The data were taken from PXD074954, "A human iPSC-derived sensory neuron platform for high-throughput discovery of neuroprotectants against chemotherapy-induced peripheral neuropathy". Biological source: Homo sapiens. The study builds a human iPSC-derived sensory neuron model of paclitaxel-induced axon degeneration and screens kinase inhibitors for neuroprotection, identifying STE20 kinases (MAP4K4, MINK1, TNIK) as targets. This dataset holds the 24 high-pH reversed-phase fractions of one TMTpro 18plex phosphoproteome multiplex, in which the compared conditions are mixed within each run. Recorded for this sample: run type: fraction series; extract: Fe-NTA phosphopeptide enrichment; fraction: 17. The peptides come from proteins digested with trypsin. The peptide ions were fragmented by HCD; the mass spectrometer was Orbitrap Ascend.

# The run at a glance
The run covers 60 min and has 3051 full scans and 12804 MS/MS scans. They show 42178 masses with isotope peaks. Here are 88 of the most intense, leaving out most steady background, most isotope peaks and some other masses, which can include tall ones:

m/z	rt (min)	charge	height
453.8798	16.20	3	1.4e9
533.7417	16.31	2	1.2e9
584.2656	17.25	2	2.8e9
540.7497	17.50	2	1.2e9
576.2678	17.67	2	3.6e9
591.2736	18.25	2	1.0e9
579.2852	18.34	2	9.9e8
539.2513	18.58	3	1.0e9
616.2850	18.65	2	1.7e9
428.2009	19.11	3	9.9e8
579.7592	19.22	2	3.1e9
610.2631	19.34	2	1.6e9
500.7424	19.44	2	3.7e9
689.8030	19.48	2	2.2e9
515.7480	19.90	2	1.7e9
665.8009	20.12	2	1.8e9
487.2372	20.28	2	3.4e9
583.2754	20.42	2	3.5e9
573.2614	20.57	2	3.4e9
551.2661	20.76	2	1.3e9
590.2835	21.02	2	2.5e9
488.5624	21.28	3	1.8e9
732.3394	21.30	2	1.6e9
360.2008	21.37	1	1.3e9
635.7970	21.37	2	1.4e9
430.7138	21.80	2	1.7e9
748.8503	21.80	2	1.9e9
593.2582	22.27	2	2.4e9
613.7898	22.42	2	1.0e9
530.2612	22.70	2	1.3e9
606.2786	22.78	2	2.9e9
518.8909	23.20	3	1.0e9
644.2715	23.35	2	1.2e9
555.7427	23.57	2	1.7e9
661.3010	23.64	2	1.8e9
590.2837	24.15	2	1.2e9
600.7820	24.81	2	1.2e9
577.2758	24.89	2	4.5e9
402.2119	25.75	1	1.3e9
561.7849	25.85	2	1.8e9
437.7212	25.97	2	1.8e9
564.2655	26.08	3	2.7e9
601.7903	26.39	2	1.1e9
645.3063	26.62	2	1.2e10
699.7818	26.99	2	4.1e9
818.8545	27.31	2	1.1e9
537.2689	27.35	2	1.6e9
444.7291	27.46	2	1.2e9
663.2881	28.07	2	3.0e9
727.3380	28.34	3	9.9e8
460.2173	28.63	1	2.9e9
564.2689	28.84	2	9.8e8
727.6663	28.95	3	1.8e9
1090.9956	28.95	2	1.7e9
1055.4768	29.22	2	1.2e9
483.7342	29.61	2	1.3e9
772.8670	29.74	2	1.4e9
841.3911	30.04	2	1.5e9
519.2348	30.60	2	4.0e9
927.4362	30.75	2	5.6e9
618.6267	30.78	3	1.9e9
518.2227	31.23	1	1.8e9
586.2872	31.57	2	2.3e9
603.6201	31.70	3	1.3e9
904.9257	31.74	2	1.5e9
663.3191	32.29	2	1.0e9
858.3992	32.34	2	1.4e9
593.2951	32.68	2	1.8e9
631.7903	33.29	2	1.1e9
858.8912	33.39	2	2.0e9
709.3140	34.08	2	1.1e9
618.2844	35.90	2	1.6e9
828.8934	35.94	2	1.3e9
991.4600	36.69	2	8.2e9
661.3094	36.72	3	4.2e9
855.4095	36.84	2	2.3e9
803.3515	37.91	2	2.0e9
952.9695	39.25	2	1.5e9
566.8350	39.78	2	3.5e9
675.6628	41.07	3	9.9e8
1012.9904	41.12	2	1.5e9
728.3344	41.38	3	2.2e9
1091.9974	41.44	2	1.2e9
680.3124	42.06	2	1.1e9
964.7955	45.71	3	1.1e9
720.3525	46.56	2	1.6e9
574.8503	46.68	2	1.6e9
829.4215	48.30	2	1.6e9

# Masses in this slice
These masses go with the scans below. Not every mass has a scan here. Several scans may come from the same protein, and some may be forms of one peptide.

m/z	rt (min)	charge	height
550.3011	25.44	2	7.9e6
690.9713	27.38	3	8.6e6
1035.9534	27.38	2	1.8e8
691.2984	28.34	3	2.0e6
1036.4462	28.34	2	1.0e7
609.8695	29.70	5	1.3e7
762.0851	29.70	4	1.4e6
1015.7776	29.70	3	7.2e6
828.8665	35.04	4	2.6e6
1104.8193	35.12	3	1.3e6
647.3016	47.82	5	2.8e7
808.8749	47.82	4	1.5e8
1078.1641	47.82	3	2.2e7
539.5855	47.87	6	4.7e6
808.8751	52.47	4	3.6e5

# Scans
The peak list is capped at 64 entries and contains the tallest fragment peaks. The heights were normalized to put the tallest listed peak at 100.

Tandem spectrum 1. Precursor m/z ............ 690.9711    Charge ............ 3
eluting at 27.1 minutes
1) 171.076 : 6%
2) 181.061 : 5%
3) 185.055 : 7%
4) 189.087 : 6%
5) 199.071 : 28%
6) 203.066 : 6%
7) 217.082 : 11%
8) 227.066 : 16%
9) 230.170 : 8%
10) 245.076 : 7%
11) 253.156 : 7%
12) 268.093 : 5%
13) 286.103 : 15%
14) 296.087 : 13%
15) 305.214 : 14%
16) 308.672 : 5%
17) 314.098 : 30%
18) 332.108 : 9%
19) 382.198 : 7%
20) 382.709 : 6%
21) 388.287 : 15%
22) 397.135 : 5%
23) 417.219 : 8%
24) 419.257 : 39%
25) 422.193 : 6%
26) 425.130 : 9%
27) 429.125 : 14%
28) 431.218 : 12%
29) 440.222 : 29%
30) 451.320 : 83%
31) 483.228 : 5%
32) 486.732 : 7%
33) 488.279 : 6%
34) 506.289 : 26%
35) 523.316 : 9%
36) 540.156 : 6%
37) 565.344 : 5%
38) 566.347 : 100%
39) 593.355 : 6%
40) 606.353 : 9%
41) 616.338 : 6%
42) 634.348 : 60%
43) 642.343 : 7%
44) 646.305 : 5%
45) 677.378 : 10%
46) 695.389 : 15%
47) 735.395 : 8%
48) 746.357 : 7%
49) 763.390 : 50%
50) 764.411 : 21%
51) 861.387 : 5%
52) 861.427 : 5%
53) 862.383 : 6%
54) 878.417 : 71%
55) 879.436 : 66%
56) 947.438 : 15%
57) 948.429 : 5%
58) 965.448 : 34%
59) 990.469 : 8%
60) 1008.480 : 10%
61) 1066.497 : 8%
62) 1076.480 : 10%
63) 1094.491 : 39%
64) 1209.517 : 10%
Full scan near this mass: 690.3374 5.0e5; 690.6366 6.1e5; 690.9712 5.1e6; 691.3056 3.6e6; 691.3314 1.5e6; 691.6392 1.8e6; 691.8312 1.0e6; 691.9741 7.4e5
Ranking:
1. [TMTpro]-NSQEDSEDS[Phospho]EDK[TMTpro] | 0.99
Fragment annotation: 566.347 -> y2 | 451.320 -> y1 | 878.417 -> b5 | 879.436 -> y5-H3PO4 | 634.348 -> b3 | 763.390 -> b4 | 1094.491 -> b7 | 419.257 -> b1 | 965.448 -> b6 | 314.098 -> int EDS-H2O | 440.222 -> y5-H3PO4^2 | 199.071 -> int SE-H2O | 506.289 -> b2 | 764.411 -> y4-H3PO4 | 227.066 -> int ED-H2O | 947.438 -> b6-H2O | 695.389 -> y3 | 305.214 -> tag ion | 217.082 -> int SE | 1008.480 -> y6-H3PO4 | 1209.517 -> b8 | 1076.480 -> b7-H2O | 677.378 -> y3-H2O | 606.353 -> a3 | 332.108 -> int EDS | 735.395 -> a4 | 1066.497 -> a7 | 245.076 -> int ED | 185.055 -> int DS-H2O | 746.357 -> b4-NH3 | 616.338 -> b3-H2O | 382.709 -> y4-H3PO4^2 | 862.383 -> y4 | 189.087 -> int SE-CO | 488.279 -> b2-H2O | 203.066 -> int DS | 948.429 -> b6-NH3 | 861.387 -> b5-NH3

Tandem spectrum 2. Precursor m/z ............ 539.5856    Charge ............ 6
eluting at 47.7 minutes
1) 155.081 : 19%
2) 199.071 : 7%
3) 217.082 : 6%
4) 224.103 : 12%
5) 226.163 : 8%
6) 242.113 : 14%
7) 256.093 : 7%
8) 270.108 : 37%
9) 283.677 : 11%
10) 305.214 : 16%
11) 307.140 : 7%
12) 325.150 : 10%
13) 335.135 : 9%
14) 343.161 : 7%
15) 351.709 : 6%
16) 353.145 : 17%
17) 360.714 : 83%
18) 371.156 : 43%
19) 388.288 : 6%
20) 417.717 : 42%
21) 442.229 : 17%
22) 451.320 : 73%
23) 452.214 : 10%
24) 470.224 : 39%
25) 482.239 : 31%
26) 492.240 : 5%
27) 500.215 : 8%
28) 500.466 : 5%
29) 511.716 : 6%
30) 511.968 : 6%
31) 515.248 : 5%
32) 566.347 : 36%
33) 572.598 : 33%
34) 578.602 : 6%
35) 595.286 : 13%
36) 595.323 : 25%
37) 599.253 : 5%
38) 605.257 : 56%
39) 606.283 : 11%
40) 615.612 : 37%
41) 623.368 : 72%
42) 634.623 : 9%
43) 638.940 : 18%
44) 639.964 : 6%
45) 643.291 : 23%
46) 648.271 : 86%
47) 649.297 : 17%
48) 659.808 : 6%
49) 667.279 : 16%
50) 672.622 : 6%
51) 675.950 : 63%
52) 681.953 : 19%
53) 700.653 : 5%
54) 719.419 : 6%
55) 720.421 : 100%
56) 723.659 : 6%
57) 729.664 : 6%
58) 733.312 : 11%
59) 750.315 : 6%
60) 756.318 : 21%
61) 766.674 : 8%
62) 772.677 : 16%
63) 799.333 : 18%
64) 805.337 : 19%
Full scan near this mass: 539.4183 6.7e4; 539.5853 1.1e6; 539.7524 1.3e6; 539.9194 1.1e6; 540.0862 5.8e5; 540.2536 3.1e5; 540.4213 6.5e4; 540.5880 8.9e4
Ranking:
1. [TMTpro]-REEDEPEERSGDET[Phospho]PGSEVPGDK[TMTpro] | 0.70
2. [TMTpro]-REEDEPEERS[Phospho]GDETPGSEVPGDK[TMTpro] | 0.15
3. [TMTpro]-REEDEPEERSGDETPGS[Phospho]EVPGDK[TMTpro] | 0.10
Fragment annotation under the best match: 720.421 -> y4 | 360.714 -> y4^2 | 451.320 -> y1 | 623.368 -> y3 | 371.156 -> int PGSE | 417.717 -> b4^2 | 470.224 -> int PGSEV | 270.108 -> int PGD | 566.347 -> y2 | 482.239 -> b5^2 | 595.323 -> y9^2 | 805.337 -> b18^3 | 681.953 -> b14^3 | 155.081 -> int PG | 305.214 -> tag ion | 242.113 -> int PGS | 595.286 -> b7^2 | 224.103 -> int PGS-H2O | 733.312 -> b16^3 | 283.677 -> y2^2 | 226.163 -> y1^2 | 199.071 -> int SE-H2O | 351.709 -> y4-H2O^2 | 217.082 -> int SE | 659.808 -> b8^2 | 578.602 -> b12^3 | 492.240 -> b9^3

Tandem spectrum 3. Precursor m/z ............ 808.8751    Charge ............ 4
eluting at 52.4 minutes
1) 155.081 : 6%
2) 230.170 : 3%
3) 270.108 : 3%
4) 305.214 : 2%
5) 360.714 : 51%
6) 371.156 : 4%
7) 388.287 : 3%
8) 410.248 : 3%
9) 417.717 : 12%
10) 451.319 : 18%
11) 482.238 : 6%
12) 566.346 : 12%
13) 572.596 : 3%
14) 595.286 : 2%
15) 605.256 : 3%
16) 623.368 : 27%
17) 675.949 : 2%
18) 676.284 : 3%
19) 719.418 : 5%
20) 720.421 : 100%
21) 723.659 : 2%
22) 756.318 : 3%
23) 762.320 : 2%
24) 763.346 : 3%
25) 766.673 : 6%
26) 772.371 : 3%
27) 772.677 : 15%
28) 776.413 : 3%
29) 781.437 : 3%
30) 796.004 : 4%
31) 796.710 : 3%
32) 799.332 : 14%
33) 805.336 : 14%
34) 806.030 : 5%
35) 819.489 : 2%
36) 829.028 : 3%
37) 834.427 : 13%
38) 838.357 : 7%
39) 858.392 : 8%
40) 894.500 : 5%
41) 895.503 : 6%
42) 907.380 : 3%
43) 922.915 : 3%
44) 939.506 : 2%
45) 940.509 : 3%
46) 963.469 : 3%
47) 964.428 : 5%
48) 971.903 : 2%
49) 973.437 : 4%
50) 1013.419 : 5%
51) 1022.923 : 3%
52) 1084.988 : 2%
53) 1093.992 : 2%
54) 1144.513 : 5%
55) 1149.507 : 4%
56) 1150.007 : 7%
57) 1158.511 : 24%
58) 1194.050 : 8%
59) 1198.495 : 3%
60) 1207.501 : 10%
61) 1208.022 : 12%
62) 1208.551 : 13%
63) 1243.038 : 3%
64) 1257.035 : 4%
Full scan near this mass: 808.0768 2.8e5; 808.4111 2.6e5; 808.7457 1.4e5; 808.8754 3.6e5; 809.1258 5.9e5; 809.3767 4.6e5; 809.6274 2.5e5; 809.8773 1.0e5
Ranking:
1. [TMTpro]-REEDEPEERS[Phospho]GDETPGSEVPGDK[TMTpro] | 0.99
Fragment annotation: 720.421 -> y4 | 360.714 -> y4^2 | 623.368 -> y3 | 1158.511 -> b18-H3PO4^2 | 451.319 -> y1 | 805.336 -> b18^3 | 834.427 -> b4 | 1208.551 -> y20-H3PO4^2 | 417.717 -> b4^2 | 566.346 -> y2 | 1207.501 -> b18^2 | 858.392 -> b12-H3PO4^2 | 838.357 -> b19^3 | 482.238 -> b5^2 | 155.081 -> int PG | 1013.419 -> b14-H2O^2 | 1257.035 -> b19^2 | 371.156 -> int PGSE | 973.437 -> b14-H3PO4^2 | 1198.495 -> b18-H2O^2 | 605.256 -> b12^3 | 270.108 -> int PGD | 963.469 -> b5 | 907.380 -> b12^2 | 922.915 -> b13-H3PO4^2 | 410.248 -> y5^2 | 772.371 -> b10-H3PO4^2 | 819.489 -> y5 | 595.286 -> b7^2 | 1093.992 -> b17-H3PO4^2 | 305.214 -> tag ion | 762.320 -> b17^3 | 971.903 -> b13^2

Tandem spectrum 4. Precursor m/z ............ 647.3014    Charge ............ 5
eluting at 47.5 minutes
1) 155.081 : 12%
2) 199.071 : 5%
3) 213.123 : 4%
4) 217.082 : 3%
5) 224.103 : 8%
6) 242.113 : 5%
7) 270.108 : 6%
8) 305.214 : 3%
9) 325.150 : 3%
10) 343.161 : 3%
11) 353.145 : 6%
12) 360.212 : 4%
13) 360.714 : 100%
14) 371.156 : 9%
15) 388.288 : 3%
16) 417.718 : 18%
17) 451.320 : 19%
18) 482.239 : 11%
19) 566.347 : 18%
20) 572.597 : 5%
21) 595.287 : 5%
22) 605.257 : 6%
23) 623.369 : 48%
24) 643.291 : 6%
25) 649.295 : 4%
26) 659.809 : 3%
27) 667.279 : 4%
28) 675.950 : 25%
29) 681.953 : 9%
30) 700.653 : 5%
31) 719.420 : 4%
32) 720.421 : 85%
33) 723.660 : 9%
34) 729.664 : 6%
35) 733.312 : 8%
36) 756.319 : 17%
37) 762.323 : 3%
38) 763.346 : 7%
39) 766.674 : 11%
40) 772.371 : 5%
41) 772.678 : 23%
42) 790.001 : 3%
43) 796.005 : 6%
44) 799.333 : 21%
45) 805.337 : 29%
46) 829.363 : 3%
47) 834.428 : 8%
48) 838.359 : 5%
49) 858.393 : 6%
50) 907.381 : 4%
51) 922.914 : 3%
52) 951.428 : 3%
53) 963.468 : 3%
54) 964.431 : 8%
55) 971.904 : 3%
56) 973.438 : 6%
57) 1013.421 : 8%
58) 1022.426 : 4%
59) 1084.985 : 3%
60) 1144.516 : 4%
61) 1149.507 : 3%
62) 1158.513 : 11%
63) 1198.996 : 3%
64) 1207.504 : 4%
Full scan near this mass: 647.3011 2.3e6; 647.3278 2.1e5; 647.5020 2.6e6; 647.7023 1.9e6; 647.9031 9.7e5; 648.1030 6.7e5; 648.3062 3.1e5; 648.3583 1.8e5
Same neutral mass as scan 3, in a different charge state, but 5 min earlier. Shared peaks include scan 3's b18^2, b18^3, b19^3, y1, y2, y3, y4 and y4^2.
Ranking:
1. [TMTpro]-REEDEPEERS[Phospho]GDETPGSEVPGDK[TMTpro] | 0.99
Fragment annotation: 360.714 -> y4^2 | 720.421 -> y4 | 623.369 -> y3 | 805.337 -> b18^3 | 451.320 -> y1 | 417.718 -> b4^2 | 566.347 -> y2 | 155.081 -> int PG | 1158.513 -> b18-H3PO4^2 | 482.239 -> b5^2 | 371.156 -> int PGSE | 681.953 -> b14^3 | 733.312 -> b16^3 | 224.103 -> int PGS-H2O | 834.428 -> b4 | 1013.421 -> b14-H2O^2 | 605.257 -> b12^3 | 858.393 -> b12-H3PO4^2 | 270.108 -> int PGD | 973.438 -> b14-H3PO4^2 | 838.359 -> b19^3 | 772.371 -> b10-H3PO4^2 | 595.287 -> b7^2 | 199.071 -> int SE-H2O | 242.113 -> int PGS | 907.381 -> b12^2 | 1207.504 -> b18^2 | 1022.426 -> b14^2 | 217.082 -> int SE | 343.161 -> int TPGS | 305.214 -> tag ion | 922.914 -> b13-H3PO4^2 | 762.323 -> b17^3 | 659.809 -> b8^2 | 1198.996 -> b18-NH3^2 | 971.904 -> b13^2 | 963.468 -> b5

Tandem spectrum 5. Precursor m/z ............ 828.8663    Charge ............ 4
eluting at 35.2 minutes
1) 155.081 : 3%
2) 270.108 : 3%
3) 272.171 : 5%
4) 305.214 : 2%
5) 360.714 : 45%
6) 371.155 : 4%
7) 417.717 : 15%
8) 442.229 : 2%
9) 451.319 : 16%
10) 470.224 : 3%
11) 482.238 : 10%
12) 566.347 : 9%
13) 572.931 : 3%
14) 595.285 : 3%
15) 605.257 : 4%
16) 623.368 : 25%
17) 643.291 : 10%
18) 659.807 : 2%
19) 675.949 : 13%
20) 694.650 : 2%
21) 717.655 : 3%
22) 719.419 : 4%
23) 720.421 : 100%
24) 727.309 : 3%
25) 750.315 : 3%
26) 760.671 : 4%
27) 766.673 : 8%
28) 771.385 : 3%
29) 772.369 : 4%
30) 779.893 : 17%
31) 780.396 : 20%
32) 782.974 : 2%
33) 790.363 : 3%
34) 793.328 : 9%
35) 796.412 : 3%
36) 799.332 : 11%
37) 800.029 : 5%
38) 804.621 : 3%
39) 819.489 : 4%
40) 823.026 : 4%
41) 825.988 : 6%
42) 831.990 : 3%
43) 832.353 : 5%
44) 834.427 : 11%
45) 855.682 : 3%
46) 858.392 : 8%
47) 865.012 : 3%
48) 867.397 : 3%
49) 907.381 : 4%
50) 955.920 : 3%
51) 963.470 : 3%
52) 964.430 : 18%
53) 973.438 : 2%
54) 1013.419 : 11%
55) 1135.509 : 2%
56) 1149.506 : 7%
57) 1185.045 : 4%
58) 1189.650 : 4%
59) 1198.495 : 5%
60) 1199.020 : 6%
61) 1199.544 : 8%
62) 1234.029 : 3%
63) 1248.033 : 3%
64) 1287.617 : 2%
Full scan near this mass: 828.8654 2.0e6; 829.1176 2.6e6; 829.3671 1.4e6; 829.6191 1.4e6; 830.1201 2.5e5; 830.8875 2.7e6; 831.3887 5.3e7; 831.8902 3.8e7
Against scan 3, this peptide measures about 79.96 Da heavier. Shared peaks include scan 3's b12^2, b12^3, y1, y2, y3, y4, y4^2 and y5. Moved by the same mass, divided by the ion's charge: scan 3's b18^3 to 831.990, b19^3 to 865.012.
Ranking:
1. [TMTpro]-REEDEPEERS[Phospho]GDET[Phospho]PGSEVPGDK[TMTpro] | 0.90
2. [TMTpro]-REEDEPEERS[Phospho]GDETPGS[Phospho]EVPGDK[TMTpro] | 0.05
Fragment annotation under the best match: 720.421 -> y4 | 360.714 -> y4^2 | 623.368 -> y3 | 451.319 -> y1 | 417.717 -> b4^2 | 1013.419 -> b14-H3PO4^2 | 834.427 -> b4 | 482.238 -> b5^2 | 566.347 -> y2 | 858.392 -> b12-H3PO4^2 | 1198.495 -> b18-H3PO4^2 | 371.155 -> int PGSE | 907.381 -> b12^2 | 819.489 -> y5 | 605.257 -> b12^3 | 772.369 -> b10-H3PO4^2 | 155.081 -> int PG | 963.470 -> b5 | 1248.033 -> b19-H3PO4^2 | 865.012 -> b19^3 | 470.224 -> int PGSEV | 270.108 -> int PGD | 595.285 -> b7^2 | 831.990 -> b18^3 | 305.214 -> tag ion | 659.807 -> b8^2

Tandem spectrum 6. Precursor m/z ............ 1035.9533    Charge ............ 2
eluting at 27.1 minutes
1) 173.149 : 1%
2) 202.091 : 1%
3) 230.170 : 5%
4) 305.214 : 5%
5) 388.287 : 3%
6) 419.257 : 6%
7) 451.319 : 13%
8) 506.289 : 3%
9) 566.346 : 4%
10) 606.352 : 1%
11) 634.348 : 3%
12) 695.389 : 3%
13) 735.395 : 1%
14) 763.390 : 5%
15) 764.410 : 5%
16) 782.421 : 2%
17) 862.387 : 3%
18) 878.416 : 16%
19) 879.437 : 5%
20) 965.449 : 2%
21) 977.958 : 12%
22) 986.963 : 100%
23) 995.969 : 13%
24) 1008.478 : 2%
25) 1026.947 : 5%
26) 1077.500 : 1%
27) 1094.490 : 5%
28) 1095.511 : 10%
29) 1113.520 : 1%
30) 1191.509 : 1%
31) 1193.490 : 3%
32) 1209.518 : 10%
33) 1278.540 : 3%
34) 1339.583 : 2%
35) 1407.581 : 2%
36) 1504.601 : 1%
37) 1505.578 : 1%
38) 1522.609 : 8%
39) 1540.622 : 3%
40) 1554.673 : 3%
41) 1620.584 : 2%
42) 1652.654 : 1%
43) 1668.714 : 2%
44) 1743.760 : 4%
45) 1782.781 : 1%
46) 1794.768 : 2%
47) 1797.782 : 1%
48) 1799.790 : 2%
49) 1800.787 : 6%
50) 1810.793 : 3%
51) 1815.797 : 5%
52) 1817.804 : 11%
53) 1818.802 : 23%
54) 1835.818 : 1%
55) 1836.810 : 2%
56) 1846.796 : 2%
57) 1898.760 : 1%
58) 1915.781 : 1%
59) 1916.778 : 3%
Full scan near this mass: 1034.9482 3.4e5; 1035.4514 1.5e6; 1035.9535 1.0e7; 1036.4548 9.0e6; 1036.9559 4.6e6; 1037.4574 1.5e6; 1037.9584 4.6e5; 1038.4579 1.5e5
The same neutral mass as scan 1, at another charge and at about the same time. Recurring here: scan 1's b5, b6, b7, b8, y1, y2, y3 and y4.
Ranking:
1. [TMTpro]-NSQEDSEDS[Phospho]EDK[TMTpro] | 0.99
Fragment annotation: 986.963 -> p-H3PO4^2 | 878.416 -> b5 | 451.319 -> y1 | 1209.518 -> b8 | 1095.511 -> y7-H3PO4 | 1522.609 -> b11-H3PO4 | 419.257 -> b1 | 764.410 -> y4-H3PO4 | 1094.490 -> b7 | 879.437 -> y5-H3PO4 | 1026.947 -> p-H2O^2 | 305.214 -> tag ion | 763.390 -> b4 | 566.346 -> y2 | 695.389 -> y3 | 1554.673 -> y11-H3PO4 | 634.348 -> b3 | 1278.540 -> b9-H3PO4 | 1193.490 -> y7 | 862.387 -> y4 | 506.289 -> b2 | 1407.581 -> b10-H3PO4 | 1339.583 -> y9-H3PO4 | 965.449 -> b6 | 1620.584 -> b11 | 1008.478 -> y6-H3PO4 | 1191.509 -> b8-H2O | 606.352 -> a3 | 735.395 -> a4 | 1652.654 -> y11

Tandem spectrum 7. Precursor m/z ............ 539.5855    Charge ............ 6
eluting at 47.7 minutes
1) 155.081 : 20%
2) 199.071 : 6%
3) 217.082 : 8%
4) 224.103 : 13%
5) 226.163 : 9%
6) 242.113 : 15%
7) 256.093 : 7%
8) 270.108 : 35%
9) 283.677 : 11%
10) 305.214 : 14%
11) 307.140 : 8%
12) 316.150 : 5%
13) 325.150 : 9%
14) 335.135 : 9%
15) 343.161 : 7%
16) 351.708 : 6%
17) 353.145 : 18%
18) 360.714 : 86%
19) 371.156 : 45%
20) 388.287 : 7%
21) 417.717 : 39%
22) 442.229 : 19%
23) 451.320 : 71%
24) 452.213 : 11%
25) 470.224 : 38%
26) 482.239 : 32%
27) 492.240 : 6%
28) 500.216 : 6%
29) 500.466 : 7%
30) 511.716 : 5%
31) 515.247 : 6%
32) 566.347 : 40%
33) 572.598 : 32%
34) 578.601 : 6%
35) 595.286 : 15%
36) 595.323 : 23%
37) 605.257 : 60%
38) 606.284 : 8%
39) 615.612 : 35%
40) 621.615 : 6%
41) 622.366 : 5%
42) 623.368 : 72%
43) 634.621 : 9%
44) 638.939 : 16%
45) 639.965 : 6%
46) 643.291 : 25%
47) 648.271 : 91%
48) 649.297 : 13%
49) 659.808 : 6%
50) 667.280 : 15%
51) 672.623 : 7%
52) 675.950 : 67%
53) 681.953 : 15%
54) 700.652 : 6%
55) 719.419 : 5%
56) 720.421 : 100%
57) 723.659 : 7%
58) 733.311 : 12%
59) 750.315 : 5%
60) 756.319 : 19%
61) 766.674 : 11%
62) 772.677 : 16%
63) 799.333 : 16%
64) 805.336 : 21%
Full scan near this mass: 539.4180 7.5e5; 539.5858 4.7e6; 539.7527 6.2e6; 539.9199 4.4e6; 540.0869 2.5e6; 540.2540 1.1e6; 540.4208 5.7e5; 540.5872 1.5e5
Same neutral mass as scan 4, in a different charge state and at about the same time. A modification may sit on another residue here, which would move the fragments between the two sites. Recurring here: that scan's b14^3, b16^3, b18^3, y1, y2, y3, y4 and y4^2.
Ranking:
1. [TMTpro]-REEDEPEERSGDET[Phospho]PGSEVPGDK[TMTpro] | 0.70
2. [TMTpro]-REEDEPEERS[Phospho]GDETPGSEVPGDK[TMTpro] | 0.15
3. [TMTpro]-REEDEPEERSGDETPGS[Phospho]EVPGDK[TMTpro] | 0.10
Fragment annotation under the best match: 720.421 -> y4 | 360.714 -> y4^2 | 623.368 -> y3 | 451.320 -> y1 | 371.156 -> int PGSE | 566.347 -> y2 | 417.717 -> b4^2 | 470.224 -> int PGSEV | 270.108 -> int PGD | 482.239 -> b5^2 | 595.323 -> y9^2 | 805.336 -> b18^3 | 155.081 -> int PG | 595.286 -> b7^2 | 242.113 -> int PGS | 681.953 -> b14^3 | 305.214 -> tag ion | 224.103 -> int PGS-H2O | 733.311 -> b16^3 | 283.677 -> y2^2 | 226.163 -> y1^2 | 217.082 -> int SE | 578.601 -> b12^3 | 621.615 -> b13^3 | 199.071 -> int SE-H2O | 351.708 -> y4-H2O^2 | 659.808 -> b8^2 | 492.240 -> b9^3 | 316.150 -> int SEV

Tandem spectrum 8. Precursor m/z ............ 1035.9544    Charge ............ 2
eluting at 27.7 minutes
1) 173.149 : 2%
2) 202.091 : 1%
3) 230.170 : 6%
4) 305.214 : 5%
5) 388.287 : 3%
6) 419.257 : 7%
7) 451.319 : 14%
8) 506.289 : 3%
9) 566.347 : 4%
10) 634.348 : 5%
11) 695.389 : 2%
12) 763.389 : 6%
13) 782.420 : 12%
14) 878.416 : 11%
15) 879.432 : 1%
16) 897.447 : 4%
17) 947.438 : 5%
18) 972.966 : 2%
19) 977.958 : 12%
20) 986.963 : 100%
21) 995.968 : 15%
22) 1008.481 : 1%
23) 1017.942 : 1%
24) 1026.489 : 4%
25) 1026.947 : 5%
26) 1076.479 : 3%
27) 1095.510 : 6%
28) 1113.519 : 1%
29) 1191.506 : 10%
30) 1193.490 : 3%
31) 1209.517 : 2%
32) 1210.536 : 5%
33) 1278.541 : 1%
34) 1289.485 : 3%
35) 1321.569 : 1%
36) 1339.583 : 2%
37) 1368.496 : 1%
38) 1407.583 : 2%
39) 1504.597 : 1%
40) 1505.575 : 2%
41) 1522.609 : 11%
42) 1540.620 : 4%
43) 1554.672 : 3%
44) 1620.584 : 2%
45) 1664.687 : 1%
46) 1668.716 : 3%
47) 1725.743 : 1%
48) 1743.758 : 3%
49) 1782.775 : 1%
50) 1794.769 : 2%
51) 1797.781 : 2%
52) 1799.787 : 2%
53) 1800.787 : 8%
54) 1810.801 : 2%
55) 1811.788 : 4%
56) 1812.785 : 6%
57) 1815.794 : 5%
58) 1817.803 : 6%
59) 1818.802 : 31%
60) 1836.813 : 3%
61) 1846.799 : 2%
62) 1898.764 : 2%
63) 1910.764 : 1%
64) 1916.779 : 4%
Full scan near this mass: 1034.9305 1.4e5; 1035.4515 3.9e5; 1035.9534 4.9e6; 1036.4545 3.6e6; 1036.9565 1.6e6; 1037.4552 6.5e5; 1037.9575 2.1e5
The same precursor as scan 6. A modification may sit on another residue here, which would move the fragments between the two sites. Shared peaks include scan 6's b3, b4, b5, b11, y1, y2, y3 and y7.
Ranking:
1. [TMTpro]-NSQEDS[Phospho]EDSEDK[TMTpro] | 0.99
Fragment annotation: 986.963 -> p-H3PO4^2 | 451.319 -> y1 | 782.420 -> y4 | 878.416 -> b5 | 1522.609 -> b11-H3PO4 | 1191.506 -> b8-H3PO4 | 419.257 -> b1 | 1095.510 -> y7-H3PO4 | 763.389 -> b4 | 947.438 -> b6-H3PO4 | 305.214 -> tag ion | 1026.947 -> p-H2O^2 | 634.348 -> b3 | 1210.536 -> y8-H3PO4 | 566.347 -> y2 | 897.447 -> y5 | 1026.489 -> y6 | 1554.672 -> y11-H3PO4 | 506.289 -> b2 | 1076.479 -> b7-H3PO4 | 1289.485 -> b8 | 1193.490 -> y7 | 1620.584 -> b11 | 695.389 -> y3 | 1339.583 -> y9-H3PO4 | 1407.583 -> b10-H3PO4 | 1278.541 -> b9-H3PO4 | 1008.481 -> y6-H2O | 879.432 -> y5-H2O

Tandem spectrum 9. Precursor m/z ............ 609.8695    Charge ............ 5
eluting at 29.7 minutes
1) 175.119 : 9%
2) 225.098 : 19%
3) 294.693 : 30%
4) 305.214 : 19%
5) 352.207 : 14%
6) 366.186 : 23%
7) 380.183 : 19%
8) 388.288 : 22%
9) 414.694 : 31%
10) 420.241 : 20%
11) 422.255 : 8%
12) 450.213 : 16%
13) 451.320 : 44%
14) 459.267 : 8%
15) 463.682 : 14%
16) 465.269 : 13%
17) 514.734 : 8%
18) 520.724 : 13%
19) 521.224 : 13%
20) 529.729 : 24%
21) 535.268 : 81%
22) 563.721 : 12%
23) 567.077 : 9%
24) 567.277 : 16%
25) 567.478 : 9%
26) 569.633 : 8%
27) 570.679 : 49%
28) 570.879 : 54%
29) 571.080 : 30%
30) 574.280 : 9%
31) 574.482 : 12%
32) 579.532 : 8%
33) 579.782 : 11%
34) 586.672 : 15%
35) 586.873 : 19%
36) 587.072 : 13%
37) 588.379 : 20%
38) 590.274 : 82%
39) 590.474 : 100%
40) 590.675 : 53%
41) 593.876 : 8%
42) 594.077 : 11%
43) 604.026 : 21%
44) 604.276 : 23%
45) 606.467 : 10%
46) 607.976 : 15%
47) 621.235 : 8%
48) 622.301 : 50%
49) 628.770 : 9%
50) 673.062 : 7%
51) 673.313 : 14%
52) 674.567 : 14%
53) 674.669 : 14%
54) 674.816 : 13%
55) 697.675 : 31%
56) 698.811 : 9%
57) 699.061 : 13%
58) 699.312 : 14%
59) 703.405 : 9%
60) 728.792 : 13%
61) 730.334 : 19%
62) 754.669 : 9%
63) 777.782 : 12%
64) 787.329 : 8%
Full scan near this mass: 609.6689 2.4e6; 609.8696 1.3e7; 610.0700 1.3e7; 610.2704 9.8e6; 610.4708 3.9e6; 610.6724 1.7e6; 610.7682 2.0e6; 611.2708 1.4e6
Ranking:
1. [TMTpro]-DDSHS[Phospho]AEDS[Phospho]EDEK[TMTpro]EDHK[TMTpro] | 0.99
Fragment annotation: 590.474 -> p-H3PO4^5 isotope | 590.274 -> p-H3PO4^5 | 535.268 -> b2 | 590.675 -> p-H3PO4^5 2nd isotope | 622.301 -> b3 | 451.320 -> y1 | 414.694 -> b5-H3PO4^2 | 294.693 -> y2^2 | 420.241 -> b1 | 588.379 -> y2 | 380.183 -> b4^2 | 305.214 -> tag ion | 450.213 -> b6-H3PO4^2 | 463.682 -> b5^2 | 352.207 -> y3^2 | 465.269 -> y6^3 | 777.782 -> b11-H3PO4^2 | 563.721 -> b7^2 | 606.467 -> p-NH3^5 | 703.405 -> y3 | 422.255 -> y5^3 | 621.235 -> b8^2 | 514.734 -> b7-H3PO4^2

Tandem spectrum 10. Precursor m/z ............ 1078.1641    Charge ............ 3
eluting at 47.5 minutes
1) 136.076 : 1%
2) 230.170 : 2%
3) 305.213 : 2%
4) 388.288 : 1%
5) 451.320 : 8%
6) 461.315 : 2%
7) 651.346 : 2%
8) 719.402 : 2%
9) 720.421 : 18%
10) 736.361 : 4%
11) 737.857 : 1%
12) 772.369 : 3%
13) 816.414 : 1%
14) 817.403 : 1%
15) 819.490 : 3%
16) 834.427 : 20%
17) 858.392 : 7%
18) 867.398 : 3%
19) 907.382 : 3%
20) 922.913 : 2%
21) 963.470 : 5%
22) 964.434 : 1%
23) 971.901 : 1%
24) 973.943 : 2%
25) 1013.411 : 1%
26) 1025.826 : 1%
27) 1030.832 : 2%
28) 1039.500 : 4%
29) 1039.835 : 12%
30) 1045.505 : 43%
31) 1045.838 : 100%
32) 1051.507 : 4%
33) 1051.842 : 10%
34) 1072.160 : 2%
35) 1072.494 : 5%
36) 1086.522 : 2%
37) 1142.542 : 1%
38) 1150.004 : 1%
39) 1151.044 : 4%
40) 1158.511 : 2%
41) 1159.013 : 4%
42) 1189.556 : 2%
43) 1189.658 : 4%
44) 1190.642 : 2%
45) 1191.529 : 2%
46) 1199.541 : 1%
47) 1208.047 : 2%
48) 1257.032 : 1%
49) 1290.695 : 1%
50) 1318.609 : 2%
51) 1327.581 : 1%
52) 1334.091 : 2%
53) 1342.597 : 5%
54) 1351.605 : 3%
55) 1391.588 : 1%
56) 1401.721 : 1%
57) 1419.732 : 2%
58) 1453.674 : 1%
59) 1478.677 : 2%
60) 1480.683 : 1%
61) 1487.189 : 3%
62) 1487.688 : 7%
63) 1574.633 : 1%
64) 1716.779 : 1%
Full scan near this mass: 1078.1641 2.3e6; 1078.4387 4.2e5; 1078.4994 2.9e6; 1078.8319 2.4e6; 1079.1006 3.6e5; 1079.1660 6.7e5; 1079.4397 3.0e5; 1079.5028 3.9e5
The same neutral mass as scan 4, in a different charge state and at about the same time. The peaks in common include that scan's b4, b5, b12^2, b13^2, y1 and y4.
Ranking:
1. [TMTpro]-REEDEPEERS[Phospho]GDETPGSEVPGDK[TMTpro] | 0.99
Fragment annotation: 1045.838 -> p-H3PO4^3 isotope | 1045.505 -> p-H3PO4^3 | 834.427 -> b4 | 720.421 -> y4 | 451.320 -> y1 | 858.392 -> b12-H3PO4^2 | 963.470 -> b5 | 1342.597 -> b22-H3PO4^2 | 1072.494 -> p-NH3^3 | 1151.044 -> y19-H3PO4^2 | 1159.013 -> b18-H3PO4^2 isotope | 772.369 -> b10-H3PO4^2 | 907.382 -> b12^2 | 819.490 -> y5 | 1208.047 -> b19-H3PO4^2 | 719.402 -> b3 | 1419.732 -> y11 | 1158.511 -> b18-H3PO4^2 | 1318.609 -> b8 | 1189.556 -> b7 | 461.315 -> b1 | 922.913 -> b13-H3PO4^2 | 1072.160 -> p-H2O^3 | 1191.529 -> y19-NH3^2 | 305.213 -> tag ion | 1086.522 -> y18-H3PO4^2 | 1257.032 -> b19^2 | 737.857 -> b9^2 | 1290.695 -> y10 | 817.403 -> b4-NH3 | 1401.721 -> y11-H2O | 816.414 -> b4-H2O | 971.901 -> b13^2 | 1391.588 -> b22^2

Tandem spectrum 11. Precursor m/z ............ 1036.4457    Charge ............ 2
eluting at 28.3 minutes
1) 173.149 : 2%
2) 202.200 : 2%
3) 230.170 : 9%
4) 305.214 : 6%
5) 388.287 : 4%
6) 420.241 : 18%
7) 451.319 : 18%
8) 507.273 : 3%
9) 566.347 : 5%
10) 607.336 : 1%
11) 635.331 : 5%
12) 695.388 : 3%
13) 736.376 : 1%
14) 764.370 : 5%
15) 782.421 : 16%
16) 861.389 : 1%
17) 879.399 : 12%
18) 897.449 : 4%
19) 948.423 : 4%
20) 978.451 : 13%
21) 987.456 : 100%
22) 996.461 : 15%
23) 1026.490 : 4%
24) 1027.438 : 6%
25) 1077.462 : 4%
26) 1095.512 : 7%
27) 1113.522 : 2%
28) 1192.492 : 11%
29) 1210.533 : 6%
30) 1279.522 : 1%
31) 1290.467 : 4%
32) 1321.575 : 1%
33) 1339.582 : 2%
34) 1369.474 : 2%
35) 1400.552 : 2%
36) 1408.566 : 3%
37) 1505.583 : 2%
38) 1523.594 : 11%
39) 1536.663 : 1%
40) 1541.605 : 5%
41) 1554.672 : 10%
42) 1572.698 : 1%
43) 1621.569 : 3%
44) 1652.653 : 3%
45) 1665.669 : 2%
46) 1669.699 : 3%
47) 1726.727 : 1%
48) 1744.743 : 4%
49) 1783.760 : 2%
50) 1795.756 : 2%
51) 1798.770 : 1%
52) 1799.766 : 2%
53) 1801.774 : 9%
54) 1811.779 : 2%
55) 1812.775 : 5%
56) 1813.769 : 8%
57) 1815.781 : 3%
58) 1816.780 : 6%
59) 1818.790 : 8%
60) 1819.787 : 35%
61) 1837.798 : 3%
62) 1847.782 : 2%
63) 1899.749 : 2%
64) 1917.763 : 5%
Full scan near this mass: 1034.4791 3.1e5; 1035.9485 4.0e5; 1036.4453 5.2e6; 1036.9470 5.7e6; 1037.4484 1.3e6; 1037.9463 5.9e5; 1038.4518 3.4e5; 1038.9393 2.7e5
Compared with scan 8, this peptide measures about 0.98 Da heavier. Recurring here: scan 8's y1, y2, y3, y4, y5 and y6. Shifted by that mass: that scan's b1 to 420.241, b8 to 1290.467, b11 to 1621.569.
Ranking:
1. [TMTpro]-N[Deamidated]S[Phospho]QEDSEDSEDK[TMTpro] | 0.90
Fragment annotation: 987.456 -> p-H3PO4^2 | 420.241 -> b1 | 451.319 -> y1 | 782.421 -> y4 | 1523.594 -> b11-H3PO4 | 1192.492 -> b8-H3PO4 | 1554.672 -> y11-H3PO4 | 1095.512 -> y7-H2O | 305.214 -> tag ion | 1027.438 -> p-H2O^2 | 1210.533 -> y8-H2O | 566.347 -> y2 | 948.423 -> b6-H3PO4 | 897.449 -> y5 | 1077.462 -> b7-H3PO4 | 1026.490 -> y6 | 1290.467 -> b8 | 1621.569 -> b11 | 1652.653 -> y11 | 1408.566 -> b10-H3PO4 | 695.388 -> y3 | 1339.582 -> y9-H2O | 1113.522 -> y7 | 1279.522 -> b9-H3PO4 | 861.389 -> b5-H3PO4

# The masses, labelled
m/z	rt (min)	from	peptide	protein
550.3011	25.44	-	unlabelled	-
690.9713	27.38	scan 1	[TMTpro]-NSQEDSEDS[Phospho]EDK[TMTpro]	NUCKS1
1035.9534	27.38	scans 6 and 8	[TMTpro]-NSQEDS[Phospho]EDSEDK[TMTpro]	NUCKS1
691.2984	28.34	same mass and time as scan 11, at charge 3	[TMTpro]-N[Deamidated]S[Phospho]QEDSEDSEDK[TMTpro]	NUCKS1
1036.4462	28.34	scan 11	[TMTpro]-N[Deamidated]S[Phospho]QEDSEDSEDK[TMTpro]	NUCKS1
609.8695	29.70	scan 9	[TMTpro]-DDSHS[Phospho]AEDS[Phospho]EDEK[TMTpro]EDHK[TMTpro]	NUCKS1
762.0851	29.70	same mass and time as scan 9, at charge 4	[TMTpro]-DDSHS[Phospho]AEDS[Phospho]EDEK[TMTpro]EDHK[TMTpro]	NUCKS1
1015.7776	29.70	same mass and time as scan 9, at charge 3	[TMTpro]-DDSHS[Phospho]AEDS[Phospho]EDEK[TMTpro]EDHK[TMTpro]	NUCKS1
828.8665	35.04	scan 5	[TMTpro]-REEDEPEERS[Phospho]GDET[Phospho]PGSEVPGDK[TMTpro] (site uncertain)	HNRNPUL2
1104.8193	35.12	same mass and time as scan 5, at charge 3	[TMTpro]-REEDEPEERS[Phospho]GDET[Phospho]PGSEVPGDK[TMTpro] (site uncertain)	HNRNPUL2
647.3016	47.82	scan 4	[TMTpro]-REEDEPEERS[Phospho]GDETPGSEVPGDK[TMTpro]	HNRNPUL2
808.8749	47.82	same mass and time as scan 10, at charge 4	[TMTpro]-REEDEPEERS[Phospho]GDETPGSEVPGDK[TMTpro]	HNRNPUL2
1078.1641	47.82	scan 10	[TMTpro]-REEDEPEERS[Phospho]GDETPGSEVPGDK[TMTpro]	HNRNPUL2
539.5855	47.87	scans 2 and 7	[TMTpro]-REEDEPEERSGDET[Phospho]PGSEVPGDK[TMTpro] (site uncertain)	HNRNPUL2
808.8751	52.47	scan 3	[TMTpro]-REEDEPEERS[Phospho]GDETPGSEVPGDK[TMTpro]	HNRNPUL2

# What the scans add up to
- Scans 1, 6, 8, 9 and 11: 2 peptides of Nuclear ubiquitous casein and cyclin-dependent kinase substrate 1 (NUCKS1, Q9H1E3). These scans cover residues 53-64 and 71-87 of its 243 residues.